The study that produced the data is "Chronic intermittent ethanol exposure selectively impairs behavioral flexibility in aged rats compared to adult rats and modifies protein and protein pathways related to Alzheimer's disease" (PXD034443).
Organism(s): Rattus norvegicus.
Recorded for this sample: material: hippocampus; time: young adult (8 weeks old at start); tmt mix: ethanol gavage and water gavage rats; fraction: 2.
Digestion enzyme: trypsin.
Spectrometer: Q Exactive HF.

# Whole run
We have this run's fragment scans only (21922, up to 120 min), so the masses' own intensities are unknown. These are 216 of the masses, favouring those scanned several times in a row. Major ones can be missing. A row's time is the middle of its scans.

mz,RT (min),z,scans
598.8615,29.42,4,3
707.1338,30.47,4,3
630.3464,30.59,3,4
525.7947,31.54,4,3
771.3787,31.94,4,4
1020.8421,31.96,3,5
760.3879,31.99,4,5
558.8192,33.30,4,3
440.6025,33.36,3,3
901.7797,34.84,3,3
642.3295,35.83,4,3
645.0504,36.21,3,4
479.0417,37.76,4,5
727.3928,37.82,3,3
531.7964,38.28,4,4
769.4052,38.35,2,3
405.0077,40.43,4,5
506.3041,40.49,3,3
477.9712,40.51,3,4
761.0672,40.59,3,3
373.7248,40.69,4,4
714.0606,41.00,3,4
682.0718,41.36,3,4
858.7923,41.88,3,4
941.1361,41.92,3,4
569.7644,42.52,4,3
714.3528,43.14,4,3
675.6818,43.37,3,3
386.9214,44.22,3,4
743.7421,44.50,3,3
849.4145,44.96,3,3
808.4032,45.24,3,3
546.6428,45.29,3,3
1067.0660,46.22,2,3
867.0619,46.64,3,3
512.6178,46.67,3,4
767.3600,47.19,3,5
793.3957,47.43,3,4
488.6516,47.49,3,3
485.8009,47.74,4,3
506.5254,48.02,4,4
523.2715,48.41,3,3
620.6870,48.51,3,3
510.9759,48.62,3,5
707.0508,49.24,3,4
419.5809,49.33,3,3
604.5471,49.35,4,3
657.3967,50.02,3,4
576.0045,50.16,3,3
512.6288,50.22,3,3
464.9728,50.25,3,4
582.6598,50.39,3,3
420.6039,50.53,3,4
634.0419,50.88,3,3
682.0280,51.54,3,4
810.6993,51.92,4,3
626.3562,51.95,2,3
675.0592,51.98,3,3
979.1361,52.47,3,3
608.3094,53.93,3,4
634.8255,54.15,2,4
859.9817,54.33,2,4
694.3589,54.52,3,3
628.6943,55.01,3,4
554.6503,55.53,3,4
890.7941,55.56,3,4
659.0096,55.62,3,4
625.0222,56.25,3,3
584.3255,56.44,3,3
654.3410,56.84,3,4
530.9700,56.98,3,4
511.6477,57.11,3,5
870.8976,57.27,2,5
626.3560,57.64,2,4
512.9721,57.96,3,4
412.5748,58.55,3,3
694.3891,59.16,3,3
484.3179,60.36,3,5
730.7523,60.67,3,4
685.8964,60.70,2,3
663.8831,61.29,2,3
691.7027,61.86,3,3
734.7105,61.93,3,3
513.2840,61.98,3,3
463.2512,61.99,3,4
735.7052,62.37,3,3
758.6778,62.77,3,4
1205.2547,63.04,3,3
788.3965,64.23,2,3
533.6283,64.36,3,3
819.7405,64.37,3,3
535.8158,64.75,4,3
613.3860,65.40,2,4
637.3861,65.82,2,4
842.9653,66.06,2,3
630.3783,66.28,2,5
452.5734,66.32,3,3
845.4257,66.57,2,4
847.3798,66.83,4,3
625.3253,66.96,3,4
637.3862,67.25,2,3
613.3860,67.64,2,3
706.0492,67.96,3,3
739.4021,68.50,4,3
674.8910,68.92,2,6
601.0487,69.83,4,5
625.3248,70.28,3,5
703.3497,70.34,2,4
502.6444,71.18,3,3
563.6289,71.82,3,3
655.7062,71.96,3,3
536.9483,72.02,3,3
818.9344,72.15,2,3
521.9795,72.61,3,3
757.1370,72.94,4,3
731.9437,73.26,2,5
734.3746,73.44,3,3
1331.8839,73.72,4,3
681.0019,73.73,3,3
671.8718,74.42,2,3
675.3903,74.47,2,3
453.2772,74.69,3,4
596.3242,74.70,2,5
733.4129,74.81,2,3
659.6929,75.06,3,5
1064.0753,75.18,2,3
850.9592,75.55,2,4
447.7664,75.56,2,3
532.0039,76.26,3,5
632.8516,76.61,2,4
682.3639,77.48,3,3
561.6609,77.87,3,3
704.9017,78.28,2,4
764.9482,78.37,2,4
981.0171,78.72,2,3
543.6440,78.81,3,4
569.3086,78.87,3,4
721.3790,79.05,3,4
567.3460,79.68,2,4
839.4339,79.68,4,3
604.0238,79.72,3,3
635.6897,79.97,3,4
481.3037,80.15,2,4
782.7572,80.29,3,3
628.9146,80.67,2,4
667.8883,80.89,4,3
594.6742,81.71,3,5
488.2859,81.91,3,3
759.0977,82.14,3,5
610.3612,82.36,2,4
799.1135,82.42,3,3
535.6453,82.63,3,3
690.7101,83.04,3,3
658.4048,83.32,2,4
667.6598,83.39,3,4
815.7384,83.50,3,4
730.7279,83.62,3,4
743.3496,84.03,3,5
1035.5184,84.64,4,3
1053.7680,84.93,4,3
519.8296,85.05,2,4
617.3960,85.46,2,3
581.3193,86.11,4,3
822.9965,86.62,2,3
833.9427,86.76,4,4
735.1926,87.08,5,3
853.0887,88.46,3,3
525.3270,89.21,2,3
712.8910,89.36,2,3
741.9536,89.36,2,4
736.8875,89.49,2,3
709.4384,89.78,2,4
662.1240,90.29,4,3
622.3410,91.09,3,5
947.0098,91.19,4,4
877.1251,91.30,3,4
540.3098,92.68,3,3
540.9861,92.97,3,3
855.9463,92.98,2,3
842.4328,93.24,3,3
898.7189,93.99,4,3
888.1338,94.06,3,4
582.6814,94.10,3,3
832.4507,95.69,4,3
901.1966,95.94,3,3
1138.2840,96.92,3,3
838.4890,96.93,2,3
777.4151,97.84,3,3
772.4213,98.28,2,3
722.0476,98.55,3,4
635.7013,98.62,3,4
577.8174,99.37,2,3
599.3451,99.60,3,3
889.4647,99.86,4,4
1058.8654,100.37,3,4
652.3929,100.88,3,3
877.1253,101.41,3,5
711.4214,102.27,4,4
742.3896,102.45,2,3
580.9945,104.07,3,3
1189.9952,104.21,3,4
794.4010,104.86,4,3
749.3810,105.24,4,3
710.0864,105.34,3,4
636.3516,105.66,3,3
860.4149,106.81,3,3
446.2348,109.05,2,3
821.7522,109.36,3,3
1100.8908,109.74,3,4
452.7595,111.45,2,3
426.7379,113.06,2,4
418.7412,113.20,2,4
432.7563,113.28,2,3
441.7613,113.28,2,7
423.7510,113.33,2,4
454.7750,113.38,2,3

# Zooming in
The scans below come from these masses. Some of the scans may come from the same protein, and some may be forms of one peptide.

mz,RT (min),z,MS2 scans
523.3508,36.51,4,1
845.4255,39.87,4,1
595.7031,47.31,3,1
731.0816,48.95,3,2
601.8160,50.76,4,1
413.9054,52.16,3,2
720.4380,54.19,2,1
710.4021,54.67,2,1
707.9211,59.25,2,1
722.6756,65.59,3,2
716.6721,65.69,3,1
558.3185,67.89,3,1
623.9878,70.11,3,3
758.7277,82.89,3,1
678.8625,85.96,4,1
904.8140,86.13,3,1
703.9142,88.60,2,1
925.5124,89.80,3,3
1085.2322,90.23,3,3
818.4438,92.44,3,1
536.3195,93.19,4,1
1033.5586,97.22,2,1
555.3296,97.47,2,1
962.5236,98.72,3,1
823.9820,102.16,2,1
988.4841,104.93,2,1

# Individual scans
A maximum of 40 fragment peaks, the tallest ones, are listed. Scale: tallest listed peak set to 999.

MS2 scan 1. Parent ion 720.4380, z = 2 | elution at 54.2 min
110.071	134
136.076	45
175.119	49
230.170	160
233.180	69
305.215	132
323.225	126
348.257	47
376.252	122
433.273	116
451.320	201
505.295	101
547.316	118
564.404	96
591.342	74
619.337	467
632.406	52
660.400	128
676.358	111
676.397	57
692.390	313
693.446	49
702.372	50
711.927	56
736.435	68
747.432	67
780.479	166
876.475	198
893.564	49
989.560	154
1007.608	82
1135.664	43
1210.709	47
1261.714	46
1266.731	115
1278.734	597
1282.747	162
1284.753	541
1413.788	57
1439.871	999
Peak annotations: [(451.320, "y1"), (564.404, "y2"), (693.446, "y3"), (780.479, "y4"), (893.564, "y5"), (1007.608, "y6"), (433.273, "b1"), (547.316, "b2"), (660.400, "b3"), (747.432, "b4"), (876.475, "b5"), (989.560, "b6"), (632.406, "a3"), (711.927, "prec-17(2+)"), (1439.871, "prec"), (305.215, "intact tag")]
Assignment: (+304.21)-QNISEIK(+304.21) (0.99)
From: Vacuolar protein sorting 13 homolog A (Vps13a, A0A8I5ZVN0)

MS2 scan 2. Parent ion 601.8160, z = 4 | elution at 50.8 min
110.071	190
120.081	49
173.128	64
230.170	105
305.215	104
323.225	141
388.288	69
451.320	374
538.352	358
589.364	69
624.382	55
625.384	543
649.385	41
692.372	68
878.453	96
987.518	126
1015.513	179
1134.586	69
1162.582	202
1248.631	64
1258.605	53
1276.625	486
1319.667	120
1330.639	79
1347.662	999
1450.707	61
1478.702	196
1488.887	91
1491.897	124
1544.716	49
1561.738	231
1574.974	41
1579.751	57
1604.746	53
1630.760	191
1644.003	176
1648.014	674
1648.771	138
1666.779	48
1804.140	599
Peak annotations: [(451.320, "y1"), (538.352, "y2"), (625.384, "y3"), (649.385, "b3"), (878.453, "b5"), (1015.513, "b6"), (1162.582, "b7"), (1276.625, "b8"), (1347.662, "b9"), (1478.702, "b10"), (1579.751, "b11"), (1666.779, "b12"), (1258.605, "b8-18"), (1330.639, "b9-17"), (1561.738, "b11-18"), (1648.771, "b12-18"), (987.518, "a6"), (1134.586, "a7"), (1248.631, "a8"), (1319.667, "a9"), (1450.707, "a10"), (110.071, "imm. H"), (120.081, "imm. F"), (305.215, "intact tag")]
Assignment: TK(+304.21)DNDHFNAMTSLSSK(+304.21) (0.99)
From: Vacuolar protein sorting 13 homolog A (Vps13a, A0A8I5ZVN0)

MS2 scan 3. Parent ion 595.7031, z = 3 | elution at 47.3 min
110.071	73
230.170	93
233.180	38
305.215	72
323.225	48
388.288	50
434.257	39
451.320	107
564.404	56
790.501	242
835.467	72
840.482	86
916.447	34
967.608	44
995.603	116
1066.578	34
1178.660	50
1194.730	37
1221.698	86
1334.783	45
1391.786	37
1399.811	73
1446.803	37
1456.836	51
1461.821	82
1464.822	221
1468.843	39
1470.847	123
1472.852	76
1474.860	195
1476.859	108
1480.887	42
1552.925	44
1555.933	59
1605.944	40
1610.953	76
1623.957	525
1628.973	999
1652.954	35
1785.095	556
Peak annotations: [(451.320, "y1"), (564.404, "y2"), (790.501, "y4"), (434.257, "b1"), (995.603, "b3"), (1221.698, "b5"), (1334.783, "b6"), (967.608, "a3"), (1785.095, "prec"), (305.215, "intact tag")]
Assignment: (+304.21)-EK(+304.21)EPELK(+304.21) (0.95)
From: Microtubule-associated protein 1A (Map1a, P34926)

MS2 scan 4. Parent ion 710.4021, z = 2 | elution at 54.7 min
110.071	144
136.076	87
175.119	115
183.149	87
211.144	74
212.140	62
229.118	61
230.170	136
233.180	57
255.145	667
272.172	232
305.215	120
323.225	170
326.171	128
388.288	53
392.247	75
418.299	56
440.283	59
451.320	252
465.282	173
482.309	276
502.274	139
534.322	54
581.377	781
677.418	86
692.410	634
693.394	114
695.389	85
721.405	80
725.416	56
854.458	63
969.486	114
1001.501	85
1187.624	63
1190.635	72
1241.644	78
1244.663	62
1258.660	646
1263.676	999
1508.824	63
Peak annotations: [(451.320, "y1"), (695.389, "y3"), (392.247, "b1"), (725.416, "b4"), (854.458, "b5"), (969.486, "b6"), (305.215, "intact tag")]
Assignment: (+304.21)-SSFVEDK(+304.21) (0.90)
From: Microtubule-associated protein 1A (Map1a, P34926)

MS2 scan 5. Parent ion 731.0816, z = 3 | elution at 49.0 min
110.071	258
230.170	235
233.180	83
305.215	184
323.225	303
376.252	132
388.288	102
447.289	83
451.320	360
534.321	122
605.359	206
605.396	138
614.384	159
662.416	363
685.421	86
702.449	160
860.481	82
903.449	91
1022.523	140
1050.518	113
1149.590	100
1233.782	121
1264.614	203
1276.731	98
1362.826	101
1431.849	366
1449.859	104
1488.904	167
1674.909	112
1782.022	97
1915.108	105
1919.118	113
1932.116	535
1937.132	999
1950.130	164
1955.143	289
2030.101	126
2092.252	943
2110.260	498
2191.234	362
Peak annotations: [(451.320, "y1"), (662.416, "y3"), (376.252, "b1"), (447.289, "b2"), (534.321, "b3"), (605.359, "b4"), (1233.782, "b7"), (1362.826, "b8"), (860.481, "y5-98"), (1488.904, "y8-98"), (1431.849, "b9-98"), (2191.234, "prec"), (1022.523, "int PVK(+304.21)ES(+79.97)P"), (305.215, "intact tag")]
Assignment: (+304.21)-AASAPVK(+304.21)ES(+79.97)PNK(+304.21) (0.99)
From: Treacle ribosome biogenesis factor 1 (Tcof1, D4A206)

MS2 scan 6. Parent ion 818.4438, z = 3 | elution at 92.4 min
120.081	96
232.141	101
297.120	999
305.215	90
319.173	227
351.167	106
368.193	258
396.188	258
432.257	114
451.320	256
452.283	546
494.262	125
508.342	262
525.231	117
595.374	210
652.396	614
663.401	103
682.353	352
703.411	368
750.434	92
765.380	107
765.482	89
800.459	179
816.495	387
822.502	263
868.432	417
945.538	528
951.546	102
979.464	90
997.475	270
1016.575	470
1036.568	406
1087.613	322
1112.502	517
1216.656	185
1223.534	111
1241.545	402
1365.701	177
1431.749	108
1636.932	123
Peak annotations: [(451.320, "y1"), (508.342, "y2"), (595.374, "y3"), (652.396, "y4"), (765.482, "y5"), (822.502, "y6"), (951.546, "y7"), (452.283, "b1"), (703.411, "b4"), (816.495, "b5"), (945.538, "b6"), (1016.575, "b7"), (1087.613, "b8"), (1216.656, "b9"), (1431.749, "b11"), (494.262, "int PPGLE"), (120.081, "imm. F"), (305.215, "intact tag")]
Assignment: (+304.21)-FPPGLEAAEQSAEGLGSGK(+304.21) (0.99)
From: Microtubule-associated protein 1A (Map1a, P34926)

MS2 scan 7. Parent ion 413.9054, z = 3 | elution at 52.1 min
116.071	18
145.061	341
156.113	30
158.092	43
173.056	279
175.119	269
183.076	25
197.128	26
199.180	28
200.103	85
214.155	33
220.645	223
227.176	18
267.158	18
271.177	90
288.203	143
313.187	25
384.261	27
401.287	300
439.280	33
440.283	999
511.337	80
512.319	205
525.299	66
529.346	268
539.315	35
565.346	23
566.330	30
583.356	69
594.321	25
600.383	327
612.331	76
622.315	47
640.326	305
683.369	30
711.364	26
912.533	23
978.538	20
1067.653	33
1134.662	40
Peak annotations: [(175.119, "y1"), (288.203, "y2"), (401.287, "y3"), (529.346, "y4"), (600.383, "y5"), (640.326, "b3"), (711.364, "b4"), (158.092, "y1-17"), (271.177, "y2-17"), (384.261, "y3-17"), (511.337, "y4-18"), (512.319, "y4-17"), (583.356, "y5-17"), (622.315, "b3-18"), (612.331, "a3"), (683.369, "a4"), (199.180, "int IL-28"), (200.103, "int AQ"), (227.176, "int IL"), (313.187, "int AQI")]
Assignment: (+304.21)-DGYAQILR (0.99)
From: Aconitate hydratase, mitochondrial (Aco2, Q9ER34)

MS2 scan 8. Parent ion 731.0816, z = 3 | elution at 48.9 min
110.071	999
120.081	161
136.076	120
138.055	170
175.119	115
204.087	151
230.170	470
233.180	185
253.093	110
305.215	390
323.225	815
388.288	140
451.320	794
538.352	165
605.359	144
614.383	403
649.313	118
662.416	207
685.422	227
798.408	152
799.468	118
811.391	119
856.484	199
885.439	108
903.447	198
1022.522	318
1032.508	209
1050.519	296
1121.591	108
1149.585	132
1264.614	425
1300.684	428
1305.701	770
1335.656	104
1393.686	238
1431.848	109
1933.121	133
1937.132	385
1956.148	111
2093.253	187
Same precursor as scan 5 and at about the same time. Recurring here: scan 5's b4, y1 and y3.
Peak annotations: [(451.320, "y1"), (662.416, "y3"), (605.359, "b4"), (811.391, "y4-18"), (1431.848, "b9-98"), (305.215, "intact tag")]
Assignment: (+304.21)-AASAPVK(+304.21)ES(+79.97)PNK(+304.21) (0.90)
From: Treacle ribosome biogenesis factor 1 (Tcof1, D4A206)

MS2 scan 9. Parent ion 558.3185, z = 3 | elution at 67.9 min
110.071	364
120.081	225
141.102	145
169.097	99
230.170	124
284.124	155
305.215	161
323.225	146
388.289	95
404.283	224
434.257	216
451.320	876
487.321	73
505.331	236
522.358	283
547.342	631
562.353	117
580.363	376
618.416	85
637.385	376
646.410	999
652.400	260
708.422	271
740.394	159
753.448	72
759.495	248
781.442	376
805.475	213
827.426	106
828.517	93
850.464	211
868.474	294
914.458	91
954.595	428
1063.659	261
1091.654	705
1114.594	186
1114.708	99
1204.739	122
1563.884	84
Peak annotations: [(451.320, "y1"), (580.363, "y2"), (740.394, "y3"), (827.426, "y4"), (914.458, "y5"), (434.257, "b1"), (547.342, "b2"), (646.410, "b3"), (759.495, "b4"), (562.353, "y2-18"), (828.517, "b5-18"), (618.416, "a3"), (305.215, "intact tag")]
Assignment: (+304.21)-ELVLSSC(+57.02)EK(+304.21) (0.99)
From: BRCA2 and CDKN1A interacting protein (Bccip, D3ZB65)

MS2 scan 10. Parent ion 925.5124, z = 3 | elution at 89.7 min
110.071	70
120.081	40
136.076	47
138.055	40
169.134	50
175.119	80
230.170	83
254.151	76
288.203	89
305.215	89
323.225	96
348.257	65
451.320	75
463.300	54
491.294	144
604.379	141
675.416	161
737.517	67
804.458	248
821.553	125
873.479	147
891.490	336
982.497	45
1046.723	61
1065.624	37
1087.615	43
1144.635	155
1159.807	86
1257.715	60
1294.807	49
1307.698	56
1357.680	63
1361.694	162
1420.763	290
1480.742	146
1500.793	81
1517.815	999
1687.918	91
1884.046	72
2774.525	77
Peak annotations: [(175.119, "y1"), (821.553, "y4"), (1065.624, "y6"), (1420.763, "y9"), (1517.815, "y10"), (1687.918, "y12"), (1884.046, "y14"), (491.294, "b1"), (604.379, "b2"), (675.416, "b3"), (804.458, "b4"), (891.490, "b5"), (1087.615, "b7"), (1144.635, "b8"), (1257.715, "b9"), (1500.793, "y10-17"), (873.479, "b5-18"), (463.300, "a1"), (2774.525, "prec"), (254.151, "int PVG"), (305.215, "intact tag")]
Assignment: (+304.21)-WLAESPVGLPPEEEDK(+304.21)LTR (0.99)
From: Microtubule-associated protein 1A (Map1a, P34926)

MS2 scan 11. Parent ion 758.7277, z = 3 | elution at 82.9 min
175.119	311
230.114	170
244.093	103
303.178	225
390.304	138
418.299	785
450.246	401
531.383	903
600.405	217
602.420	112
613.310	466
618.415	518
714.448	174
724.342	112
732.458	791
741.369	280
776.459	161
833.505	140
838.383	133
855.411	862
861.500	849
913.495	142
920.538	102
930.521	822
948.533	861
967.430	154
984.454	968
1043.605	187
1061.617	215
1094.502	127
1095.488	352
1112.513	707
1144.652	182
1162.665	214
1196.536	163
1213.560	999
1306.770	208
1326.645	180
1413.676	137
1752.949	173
Peak annotations: [(175.119, "y1"), (303.178, "y2"), (450.246, "y3"), (613.310, "y4"), (741.369, "y5"), (855.411, "y6"), (984.454, "y7"), (1112.513, "y8"), (1213.560, "y9"), (1326.645, "y10"), (1413.676, "y11"), (418.299, "b1"), (531.383, "b2"), (618.415, "b3"), (732.458, "b4"), (861.500, "b5"), (948.533, "b6"), (1061.617, "b7"), (1162.665, "b8"), (724.342, "y5-17"), (838.383, "y6-17"), (967.430, "y7-17"), (1094.502, "y8-18"), (1095.488, "y8-17"), (1196.536, "y9-17"), (600.405, "b3-18"), (714.448, "b4-18"), (930.521, "b6-18"), (1043.605, "b7-18"), (1144.652, "b8-18"), (390.304, "a1"), (833.505, "a5"), (920.538, "a6"), (230.114, "int TQ"), (244.093, "int NE")]
Assignment: (+304.21)-ILSNESLTQENQYFQR (0.99)
From: Protein-arginine deiminase type-2 (Padi2, P20717)

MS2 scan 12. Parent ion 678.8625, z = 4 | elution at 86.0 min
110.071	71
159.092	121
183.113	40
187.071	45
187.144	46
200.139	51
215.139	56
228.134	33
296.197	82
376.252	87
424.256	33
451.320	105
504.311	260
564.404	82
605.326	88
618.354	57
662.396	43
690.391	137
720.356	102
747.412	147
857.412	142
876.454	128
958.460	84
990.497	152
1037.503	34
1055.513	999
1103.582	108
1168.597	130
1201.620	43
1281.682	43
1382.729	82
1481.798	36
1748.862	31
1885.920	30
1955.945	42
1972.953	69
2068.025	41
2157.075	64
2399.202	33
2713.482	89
Peak annotations: [(605.326, "y5"), (720.356, "y6"), (857.412, "y7"), (958.460, "y8"), (1055.513, "y9"), (1168.597, "y10"), (1281.682, "y11"), (1382.729, "y12"), (1481.798, "y13"), (376.252, "b1"), (504.311, "b2"), (690.391, "b3"), (747.412, "b4"), (876.454, "b5"), (990.497, "b6"), (1103.582, "b7"), (1037.503, "y9-18"), (662.396, "a3"), (187.071, "int GE"), (187.144, "int TL-28"), (200.139, "int NL-28"), (215.139, "int TL"), (228.134, "int NL"), (110.071, "imm. H"), (159.092, "imm. W")]
Assignment: (+304.21)-AQWGENLQVTLIPTHDTEVTR (0.99)
From: Microtubule-associated protein 1A (Map1a, P34926)

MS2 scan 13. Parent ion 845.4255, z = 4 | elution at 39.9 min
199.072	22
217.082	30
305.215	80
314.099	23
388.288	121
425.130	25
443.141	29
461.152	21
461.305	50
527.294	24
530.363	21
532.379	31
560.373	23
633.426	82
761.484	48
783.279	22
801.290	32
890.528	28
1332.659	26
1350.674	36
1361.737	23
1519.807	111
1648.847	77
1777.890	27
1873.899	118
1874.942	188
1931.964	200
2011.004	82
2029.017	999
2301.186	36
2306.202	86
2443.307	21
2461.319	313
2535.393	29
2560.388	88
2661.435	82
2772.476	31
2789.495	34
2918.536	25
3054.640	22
Peak annotations: [(527.294, "y5"), (1361.737, "y10"), (1519.807, "y12"), (1648.847, "y13"), (1777.890, "y14"), (1874.942, "y15"), (1931.964, "y16"), (2029.017, "y17"), (2461.319, "y18"), (2560.388, "y19"), (2661.435, "y20"), (2789.495, "y21"), (2918.536, "y22"), (461.152, "b4"), (1350.674, "b9"), (2011.004, "y17-18"), (2443.307, "y18-18"), (2772.476, "y21-17"), (314.099, "b3-18"), (443.141, "b4-18"), (801.290, "b7-18"), (1332.659, "b9-18"), (217.082, "a2"), (530.363, "int K(+304.21)P"), (532.379, "int VK(+304.21)"), (633.426, "int TVK(+304.21)"), (761.484, "int QTVK(+304.21)"), (305.215, "intact tag")]
Assignment: EDSEEQTVK(+304.21)PGPEEGTSEEGK(+304.21)GPPTR (0.95)
From: Microtubule-associated protein 1A (Map1a, P34926)

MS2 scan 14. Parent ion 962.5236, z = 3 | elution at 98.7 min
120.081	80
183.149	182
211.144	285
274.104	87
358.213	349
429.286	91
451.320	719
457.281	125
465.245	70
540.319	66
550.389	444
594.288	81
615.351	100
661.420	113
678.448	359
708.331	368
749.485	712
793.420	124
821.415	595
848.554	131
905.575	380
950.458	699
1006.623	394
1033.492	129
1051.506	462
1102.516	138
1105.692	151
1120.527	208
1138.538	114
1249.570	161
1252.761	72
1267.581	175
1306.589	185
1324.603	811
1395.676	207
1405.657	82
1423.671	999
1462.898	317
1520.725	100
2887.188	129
Peak annotations: [(451.320, "y1"), (550.389, "y2"), (678.448, "y3"), (749.485, "y4"), (848.554, "y5"), (905.575, "y6"), (1006.623, "y7"), (1105.692, "y8"), (1252.761, "y9"), (1462.898, "y11"), (465.245, "b1"), (594.288, "b2"), (708.331, "b3"), (821.415, "b4"), (950.458, "b5"), (1051.506, "b6"), (1138.538, "b7"), (1267.581, "b8"), (1324.603, "b9"), (1423.671, "b10"), (1520.725, "b11"), (661.420, "y3-17"), (1033.492, "b6-18"), (1120.527, "b7-18"), (1249.570, "b8-18"), (1306.589, "b9-18"), (1405.657, "b10-18"), (793.420, "a4"), (1395.676, "a10"), (183.149, "int PL-28"), (211.144, "int PL"), (274.104, "int SEG"), (358.213, "int PLF"), (457.281, "int VPLF"), (615.351, "int PLFVTG"), (120.081, "imm. F")]
Assignment: (+304.21)-C(+57.02)ENIETSEGVPLFVTGVAQVK(+304.21) (0.99)
From: a variant or close relative of Flotillin-2 (Flot2, Q9Z2S9)

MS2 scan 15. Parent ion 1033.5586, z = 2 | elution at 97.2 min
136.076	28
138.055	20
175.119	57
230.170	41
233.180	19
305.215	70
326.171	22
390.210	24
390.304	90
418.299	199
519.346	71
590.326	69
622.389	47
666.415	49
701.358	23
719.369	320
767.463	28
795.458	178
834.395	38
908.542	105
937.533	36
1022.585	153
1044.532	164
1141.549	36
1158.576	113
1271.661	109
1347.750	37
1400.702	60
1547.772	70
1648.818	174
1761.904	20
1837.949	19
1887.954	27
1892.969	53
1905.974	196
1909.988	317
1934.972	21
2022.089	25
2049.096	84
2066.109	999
Peak annotations: [(175.119, "y1"), (390.210, "y3"), (590.326, "y5"), (719.369, "y6"), (834.395, "y7"), (1044.532, "y9"), (1158.576, "y10"), (1271.661, "y11"), (1400.702, "y12"), (1547.772, "y13"), (1648.818, "y14"), (418.299, "b1"), (519.346, "b2"), (666.415, "b3"), (795.458, "b4"), (908.542, "b5"), (1022.585, "b6"), (1347.750, "b9"), (701.358, "y6-18"), (1141.549, "y10-17"), (390.304, "a1"), (767.463, "a4"), (2066.109, "prec"), (326.171, "int PLD"), (305.215, "intact tag")]
Assignment: (+304.21)-ITFEINPLDETVSQR (0.99)
From: Vacuolar protein sorting 13 homolog A (Vps13a, A0A8I5ZVN0)

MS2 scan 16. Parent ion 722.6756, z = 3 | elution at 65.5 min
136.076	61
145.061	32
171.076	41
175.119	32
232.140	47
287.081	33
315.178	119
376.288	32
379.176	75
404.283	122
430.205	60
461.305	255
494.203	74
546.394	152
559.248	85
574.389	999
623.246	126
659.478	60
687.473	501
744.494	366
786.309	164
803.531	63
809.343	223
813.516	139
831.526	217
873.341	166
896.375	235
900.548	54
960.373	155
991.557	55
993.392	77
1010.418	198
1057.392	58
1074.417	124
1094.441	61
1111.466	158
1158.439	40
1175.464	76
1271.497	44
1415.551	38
Peak annotations: [(175.119, "y1"), (232.140, "y2"), (379.176, "y3"), (494.203, "y4"), (623.246, "y5"), (786.309, "y6"), (873.341, "y7"), (960.373, "y8"), (1074.417, "y9"), (1175.464, "y10"), (404.283, "b1"), (461.305, "b2"), (574.389, "b3"), (687.473, "b4"), (744.494, "b5"), (831.526, "b6"), (991.557, "b7"), (315.178, "y3-64"), (430.205, "y4-64"), (559.248, "y5-64"), (809.343, "y7-64"), (896.375, "y8-64"), (1010.418, "y9-64"), (1057.392, "y9-17"), (1111.466, "y10-64"), (1158.439, "y10-17"), (1271.497, "y11-64"), (1415.551, "y13-64"), (813.516, "b6-18"), (376.288, "a1"), (546.394, "a3"), (659.478, "a4"), (803.531, "a6"), (145.061, "int GS"), (136.076, "imm. Y")]
Assignment: (+304.21)-VGLIGSC(+57.02)TNSSYEDM(+15.99)GR (0.99)
From: Aconitate hydratase, mitochondrial (Aco2, Q9ER34)

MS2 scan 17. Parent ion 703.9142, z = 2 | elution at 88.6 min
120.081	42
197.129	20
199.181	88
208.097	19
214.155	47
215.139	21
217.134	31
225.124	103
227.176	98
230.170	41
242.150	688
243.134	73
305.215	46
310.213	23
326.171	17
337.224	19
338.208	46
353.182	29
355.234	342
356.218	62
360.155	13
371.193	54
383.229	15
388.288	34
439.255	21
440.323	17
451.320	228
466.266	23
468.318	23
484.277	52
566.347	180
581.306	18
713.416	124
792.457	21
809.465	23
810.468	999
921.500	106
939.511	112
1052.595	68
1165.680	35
Peak annotations: [(451.320, "y1"), (566.347, "y2"), (713.416, "y3"), (810.468, "y4"), (939.511, "y5"), (1052.595, "y6"), (1165.680, "y7"), (242.150, "b2"), (355.234, "b3"), (468.318, "b4"), (792.457, "y4-18"), (921.500, "y5-18"), (225.124, "b2-17"), (337.224, "b3-18"), (338.208, "b3-17"), (214.155, "a2"), (440.323, "a4"), (199.181, "int LL-28"), (215.139, "int LE-28"), (227.176, "int LL"), (243.134, "int LE"), (356.218, "int LLE"), (360.155, "int PFD"), (484.277, "int QLLE"), (120.081, "imm. F"), (305.215, "intact tag")]
Assignment: LQLLEPFDK(+304.21) (0.99)
From: Aconitate hydratase, mitochondrial (Aco2, Q9ER34)

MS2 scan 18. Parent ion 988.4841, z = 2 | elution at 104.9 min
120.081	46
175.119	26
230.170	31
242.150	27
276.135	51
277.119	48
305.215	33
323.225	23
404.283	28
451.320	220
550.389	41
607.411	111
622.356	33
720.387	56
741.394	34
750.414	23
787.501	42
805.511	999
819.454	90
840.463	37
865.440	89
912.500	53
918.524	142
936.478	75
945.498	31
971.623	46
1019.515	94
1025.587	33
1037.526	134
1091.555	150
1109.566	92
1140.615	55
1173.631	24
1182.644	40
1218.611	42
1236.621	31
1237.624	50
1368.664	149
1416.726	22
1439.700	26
Peak annotations: [(404.283, "b1"), (622.356, "b3"), (750.414, "b4"), (865.440, "b5"), (936.478, "b6"), (1037.526, "b7"), (1236.621, "b9"), (276.135, "y2-18"), (277.119, "y2-17"), (1019.515, "b7-18"), (1218.611, "b9-18"), (120.081, "imm. F"), (305.215, "intact tag")]
Assignment: (+304.21)-VAM(+15.99)QDATAQMAMLQF (0.99)
From: Aconitate hydratase, mitochondrial (Aco2, Q9ER34)

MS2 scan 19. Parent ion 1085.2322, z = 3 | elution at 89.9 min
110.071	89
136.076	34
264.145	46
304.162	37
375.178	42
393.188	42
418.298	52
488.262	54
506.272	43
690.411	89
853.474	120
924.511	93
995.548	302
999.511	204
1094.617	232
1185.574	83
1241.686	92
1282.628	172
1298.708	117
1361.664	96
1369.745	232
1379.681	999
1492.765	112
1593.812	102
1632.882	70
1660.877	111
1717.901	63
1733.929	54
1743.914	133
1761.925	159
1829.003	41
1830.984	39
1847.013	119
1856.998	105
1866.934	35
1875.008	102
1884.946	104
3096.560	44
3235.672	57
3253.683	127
Peak annotations: [(304.162, "y2"), (999.511, "y9"), (1185.574, "y11"), (1282.628, "y12"), (1379.681, "y13"), (1492.765, "y14"), (1593.812, "y15"), (1884.946, "y18"), (418.298, "b1"), (690.411, "b4"), (853.474, "b5"), (924.511, "b6"), (995.548, "b7"), (1094.617, "b8"), (1241.686, "b9"), (1298.708, "b10"), (1369.745, "b11"), (1660.877, "b14"), (1761.925, "b15"), (1875.008, "b16"), (1361.664, "y13-18"), (1866.934, "y18-18"), (1743.914, "b15-18"), (1856.998, "b16-18"), (1632.882, "a14"), (1733.929, "a15"), (1847.013, "a16"), (3253.683, "prec"), (393.188, "int PGHT"), (506.272, "int PGHTL"), (110.071, "imm. H"), (136.076, "imm. Y")]
Assignment: (+304.21)-LSGQYAAVFGAPGHTLPPGEPALGEVEER (0.99)
From: Microtubule-associated protein 1A (Map1a, P34926)

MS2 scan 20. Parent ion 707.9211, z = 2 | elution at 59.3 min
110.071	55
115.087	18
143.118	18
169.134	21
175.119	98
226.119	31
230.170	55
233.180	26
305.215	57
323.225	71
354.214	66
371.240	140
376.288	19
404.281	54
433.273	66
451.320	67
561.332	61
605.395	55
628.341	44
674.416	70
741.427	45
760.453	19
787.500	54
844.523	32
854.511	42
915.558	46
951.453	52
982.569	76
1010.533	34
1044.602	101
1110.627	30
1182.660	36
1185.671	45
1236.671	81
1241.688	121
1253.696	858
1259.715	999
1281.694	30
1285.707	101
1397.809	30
Peak annotations: [(175.119, "y1"), (371.240, "y3"), (628.341, "y6"), (741.427, "y7"), (854.511, "y8"), (982.569, "y9"), (433.273, "b1"), (561.332, "b2"), (674.416, "b3"), (787.500, "b4"), (844.523, "b5"), (915.558, "b6"), (1044.602, "b7"), (354.214, "y3-17"), (305.215, "intact tag")]
Assignment: (+304.21)-QQLLGAEPVR (0.99)
From: UBX domain protein 6 (Ubxn6, A0A0G2K012)

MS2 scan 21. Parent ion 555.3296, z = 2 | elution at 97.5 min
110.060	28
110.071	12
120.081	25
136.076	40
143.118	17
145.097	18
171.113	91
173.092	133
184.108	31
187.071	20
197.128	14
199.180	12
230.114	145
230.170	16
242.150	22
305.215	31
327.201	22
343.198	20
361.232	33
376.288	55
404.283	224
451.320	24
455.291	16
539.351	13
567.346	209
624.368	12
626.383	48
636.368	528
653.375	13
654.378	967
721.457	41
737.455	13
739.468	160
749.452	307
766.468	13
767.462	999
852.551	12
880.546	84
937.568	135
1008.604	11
Peak annotations: [(230.114, "y2"), (343.198, "y3"), (404.283, "b1"), (567.346, "b2"), (654.378, "b3"), (767.462, "b4"), (880.546, "b5"), (636.368, "b3-18"), (749.452, "b4-18"), (376.288, "a1"), (539.351, "a2"), (626.383, "a3"), (739.468, "a4"), (852.551, "a5"), (136.076, "imm. Y"), (305.215, "intact tag")]
Assignment: (+304.21)-VYSLLNP (0.95)
From: Transcriptional repressor GATA binding 1 (Trps1, A0ABK0M5P6)

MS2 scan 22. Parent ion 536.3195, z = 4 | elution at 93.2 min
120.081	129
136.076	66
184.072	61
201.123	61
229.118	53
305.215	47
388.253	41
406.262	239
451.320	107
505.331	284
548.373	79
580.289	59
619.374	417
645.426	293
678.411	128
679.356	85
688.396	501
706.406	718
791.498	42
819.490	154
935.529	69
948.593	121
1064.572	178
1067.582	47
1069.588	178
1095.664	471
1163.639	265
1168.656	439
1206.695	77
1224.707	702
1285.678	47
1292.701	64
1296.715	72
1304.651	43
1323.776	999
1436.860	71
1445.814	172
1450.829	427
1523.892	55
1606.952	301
Peak annotations: [(451.320, "y1"), (548.373, "y2"), (645.426, "y3"), (948.593, "y5"), (1095.664, "y6"), (1224.707, "y7"), (1323.776, "y8"), (1436.860, "y9"), (1523.892, "y10"), (406.262, "b1"), (505.331, "b2"), (619.374, "b3"), (706.406, "b4"), (819.490, "b5"), (1206.695, "y7-18"), (688.396, "b4-18"), (678.411, "a4"), (791.498, "a5"), (201.123, "int SI"), (229.118, "int VE"), (580.289, "int EFFR"), (120.081, "imm. F"), (305.215, "intact tag")]
Assignment: (+304.21)-TVNSIVEFFRPPK(+304.21) (0.99)
From: Vacuolar protein sorting 13 homolog A (Vps13a, A0A8I5ZVN0)

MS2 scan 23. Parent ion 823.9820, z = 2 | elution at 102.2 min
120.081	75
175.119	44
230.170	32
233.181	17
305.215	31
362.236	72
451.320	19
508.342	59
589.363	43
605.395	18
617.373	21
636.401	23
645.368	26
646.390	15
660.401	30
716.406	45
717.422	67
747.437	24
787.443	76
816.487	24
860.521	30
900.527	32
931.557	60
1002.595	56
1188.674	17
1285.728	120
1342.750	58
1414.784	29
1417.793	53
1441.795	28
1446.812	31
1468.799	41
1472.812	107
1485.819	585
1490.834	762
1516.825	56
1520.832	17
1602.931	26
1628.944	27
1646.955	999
Peak annotations: [(175.119, "y1"), (646.390, "y6"), (747.437, "y7"), (860.521, "y8"), (931.557, "y9"), (1002.595, "y10"), (1188.674, "y11"), (1285.728, "y12"), (362.236, "b1"), (645.368, "b3"), (716.406, "b4"), (787.443, "b5"), (900.527, "b6"), (617.373, "a3"), (1646.955, "prec"), (305.215, "intact tag")]
Assignment: (+304.21)-GPWAALTTLSGLR (0.99)
From: RUS family member 1 (Rusf1, Q499P8)

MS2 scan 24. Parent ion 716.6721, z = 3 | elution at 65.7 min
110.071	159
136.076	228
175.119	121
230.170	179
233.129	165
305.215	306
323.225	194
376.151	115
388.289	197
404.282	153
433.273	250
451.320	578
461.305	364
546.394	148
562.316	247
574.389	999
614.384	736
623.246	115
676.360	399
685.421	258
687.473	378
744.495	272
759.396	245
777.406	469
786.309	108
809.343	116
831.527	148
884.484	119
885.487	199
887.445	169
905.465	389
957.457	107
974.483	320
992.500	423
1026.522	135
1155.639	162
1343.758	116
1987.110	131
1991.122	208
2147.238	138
Peak annotations: [(175.119, "y1"), (623.246, "y5"), (786.309, "y6"), (404.282, "b1"), (461.305, "b2"), (574.389, "b3"), (687.473, "b4"), (744.495, "b5"), (831.527, "b6"), (809.343, "y7-64"), (546.394, "a3"), (136.076, "imm. Y"), (305.215, "intact tag")]
Assignment: (+304.21)-VGLIGSC(+57.02)TNS(-18.01)SYEDM(+15.99)GR (0.30); alternatively (+304.21)-VGLIGSC(+57.02)TNSS(-18.01)YEDM(+15.99)GR (0.30); alternatively (+304.21)-VGLIGSC(+57.02)T(-18.01)NSSYEDM(+15.99)GR (0.25)
Same sequence; the site is what is uncertain.
From: Aconitate hydratase, mitochondrial (Aco2, Q9ER34)

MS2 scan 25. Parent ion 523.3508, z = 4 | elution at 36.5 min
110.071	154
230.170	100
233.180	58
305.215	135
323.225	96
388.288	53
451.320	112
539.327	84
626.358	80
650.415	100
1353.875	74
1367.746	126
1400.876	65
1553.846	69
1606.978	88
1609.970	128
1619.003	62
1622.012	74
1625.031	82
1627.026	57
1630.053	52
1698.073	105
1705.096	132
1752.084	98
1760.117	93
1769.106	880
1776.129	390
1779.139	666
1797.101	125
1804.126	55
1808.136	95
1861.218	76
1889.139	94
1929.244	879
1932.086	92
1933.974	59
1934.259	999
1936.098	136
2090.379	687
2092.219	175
Peak annotations: [(451.320, "y1"), (650.415, "y3"), (1353.875, "y7"), (2090.379, "prec"), (305.215, "intact tag")]
Assignment: (+304.21)-K(+304.21)AVTK(+304.21)AQK(+304.21) (0.90)
From: Histone H2B type 1 (Q00715)

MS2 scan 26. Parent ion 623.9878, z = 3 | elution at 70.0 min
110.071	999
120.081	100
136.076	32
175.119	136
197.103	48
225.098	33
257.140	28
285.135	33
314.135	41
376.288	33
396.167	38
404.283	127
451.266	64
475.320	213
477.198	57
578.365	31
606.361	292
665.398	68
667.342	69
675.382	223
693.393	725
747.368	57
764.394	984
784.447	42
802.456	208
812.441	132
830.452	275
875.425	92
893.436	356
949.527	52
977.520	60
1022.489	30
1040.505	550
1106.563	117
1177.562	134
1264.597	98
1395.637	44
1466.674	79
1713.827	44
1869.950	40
Peak annotations: [(175.119, "y1"), (451.266, "y3"), (667.342, "y5"), (764.394, "y6"), (893.436, "y7"), (1040.505, "y8"), (1177.562, "y9"), (1264.597, "y10"), (1395.637, "y11"), (1466.674, "y12"), (404.283, "b1"), (475.320, "b2"), (606.361, "b3"), (693.393, "b4"), (830.452, "b5"), (977.520, "b6"), (1106.563, "b7"), (747.368, "y6-17"), (875.425, "y7-18"), (1022.489, "y8-18"), (675.382, "b4-18"), (812.441, "b5-18"), (376.288, "a1"), (578.365, "a3"), (665.398, "a4"), (802.456, "a5"), (949.527, "a6"), (1869.950, "prec"), (197.103, "int SH-28"), (225.098, "int SH"), (257.140, "int HF-28"), (285.135, "int HF"), (314.135, "int EPS"), (477.198, "int PSEY"), (110.071, "imm. H"), (120.081, "imm. F"), (136.076, "imm. Y")]
Assignment: (+304.21)-VAMSHFEPSEYIR (0.99)
From: Aconitate hydratase, mitochondrial (Aco2, Q9ER34)

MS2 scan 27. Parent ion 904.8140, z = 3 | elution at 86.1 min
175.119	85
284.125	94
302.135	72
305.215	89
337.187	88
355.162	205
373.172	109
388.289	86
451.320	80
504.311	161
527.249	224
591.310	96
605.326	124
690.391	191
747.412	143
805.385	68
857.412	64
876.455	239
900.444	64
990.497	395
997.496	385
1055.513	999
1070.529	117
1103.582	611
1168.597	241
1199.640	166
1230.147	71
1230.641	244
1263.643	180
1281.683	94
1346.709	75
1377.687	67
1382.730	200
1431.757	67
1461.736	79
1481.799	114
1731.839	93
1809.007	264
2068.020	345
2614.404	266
Same neutral mass as scan 12, at another charge and at about the same time. Recurring here: that scan's b7, y5, y7, y9, y10, y11, y12 and y13.
Peak annotations: [(175.119, "y1"), (605.326, "y5"), (857.412, "y7"), (1055.513, "y9"), (1168.597, "y10"), (1281.683, "y11"), (1382.730, "y12"), (1481.799, "y13"), (504.311, "b2"), (690.391, "b3"), (747.412, "b4"), (876.455, "b5"), (990.497, "b6"), (1103.582, "b7"), (1431.757, "b10"), (305.215, "intact tag")]
Assignment: (+304.21)-AQWGENLQVTLIPTHDTEVTR (0.99)
From: Microtubule-associated protein 1A (Map1a, P34926)

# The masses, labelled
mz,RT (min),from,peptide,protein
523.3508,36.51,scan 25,(+304.21)-K(+304.21)AVTK(+304.21)AQK(+304.21),Histone H2B type 1 (Q00715)
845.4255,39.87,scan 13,EDSEEQTVK(+304.21)PGPEEGTSEEGK(+304.21)GPPTR,Map1a
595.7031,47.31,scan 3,(+304.21)-EK(+304.21)EPELK(+304.21),Map1a
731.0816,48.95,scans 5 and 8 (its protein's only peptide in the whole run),(+304.21)-AASAPVK(+304.21)ES(+79.97)PNK(+304.21),Tcof1 (rests on one peptide)
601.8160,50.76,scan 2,TK(+304.21)DNDHFNAMTSLSSK(+304.21),Vps13a
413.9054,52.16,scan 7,(+304.21)-DGYAQILR,Aco2
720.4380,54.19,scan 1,(+304.21)-QNISEIK(+304.21),Vps13a
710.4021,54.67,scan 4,(+304.21)-SSFVEDK(+304.21),Map1a
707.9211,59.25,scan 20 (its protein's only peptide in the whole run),(+304.21)-QQLLGAEPVR,Ubxn6 (rests on one peptide)
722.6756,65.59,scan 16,(+304.21)-VGLIGSC(+57.02)TNSSYEDM(+15.99)GR,Aco2
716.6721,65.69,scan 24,(+304.21)-VGLIGSC(+57.02)TNS(-18.01)SYEDM(+15.99)GR (site uncertain),Aco2
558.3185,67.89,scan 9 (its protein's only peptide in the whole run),(+304.21)-ELVLSSC(+57.02)EK(+304.21),Bccip (rests on one peptide)
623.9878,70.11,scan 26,(+304.21)-VAMSHFEPSEYIR,Aco2
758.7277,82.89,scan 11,(+304.21)-ILSNESLTQENQYFQR,Padi2
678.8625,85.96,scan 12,(+304.21)-AQWGENLQVTLIPTHDTEVTR,Map1a
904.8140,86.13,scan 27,(+304.21)-AQWGENLQVTLIPTHDTEVTR,Map1a
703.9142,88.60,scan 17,LQLLEPFDK(+304.21),Aco2
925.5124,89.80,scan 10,(+304.21)-WLAESPVGLPPEEEDK(+304.21)LTR,Map1a
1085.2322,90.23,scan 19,(+304.21)-LSGQYAAVFGAPGHTLPPGEPALGEVEER,Map1a
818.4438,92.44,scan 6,(+304.21)-FPPGLEAAEQSAEGLGSGK(+304.21),Map1a
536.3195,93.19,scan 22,(+304.21)-TVNSIVEFFRPPK(+304.21),Vps13a
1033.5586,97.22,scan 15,(+304.21)-ITFEINPLDETVSQR,Vps13a
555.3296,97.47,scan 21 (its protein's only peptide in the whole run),(+304.21)-VYSLLNP,Trps1 (rests on one peptide)
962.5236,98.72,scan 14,(+304.21)-C(+57.02)ENIETSEGVPLFVTGVAQVK(+304.21),a variant or close relative of Flot2
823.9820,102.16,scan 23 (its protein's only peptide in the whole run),(+304.21)-GPWAALTTLSGLR,Rusf1 (rests on one peptide)
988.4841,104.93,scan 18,(+304.21)-VAM(+15.99)QDATAQMAMLQF,Aco2

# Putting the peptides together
- Scans 1, 2, 15 and 22: 4 peptides of Vacuolar protein sorting 13 homolog A (Vps13a, A0A8I5ZVN0). These scans cover residues 565-579, 595-607, 1066-1072 and 1915-1930 of its 3456 residues.
- Scans 3, 4, 6, 10, 12, 13, 19 and 27: 7 peptides of Microtubule-associated protein 1A (Map1a, P34926). These scans cover residues 949-977, 1035-1060, 1325-1331, 1549-1555, 1738-1756, 2244-2262 and 2716-2736 of its 2774 residues.
- Scans 7, 16, 17, 18, 24 and 26: 5 peptides of Aconitate hydratase, mitochondrial (Aco2, Q9ER34). These scans cover residues 32-44, 96-110, 379-395, 430-437 and 565-573 of its 780 residues.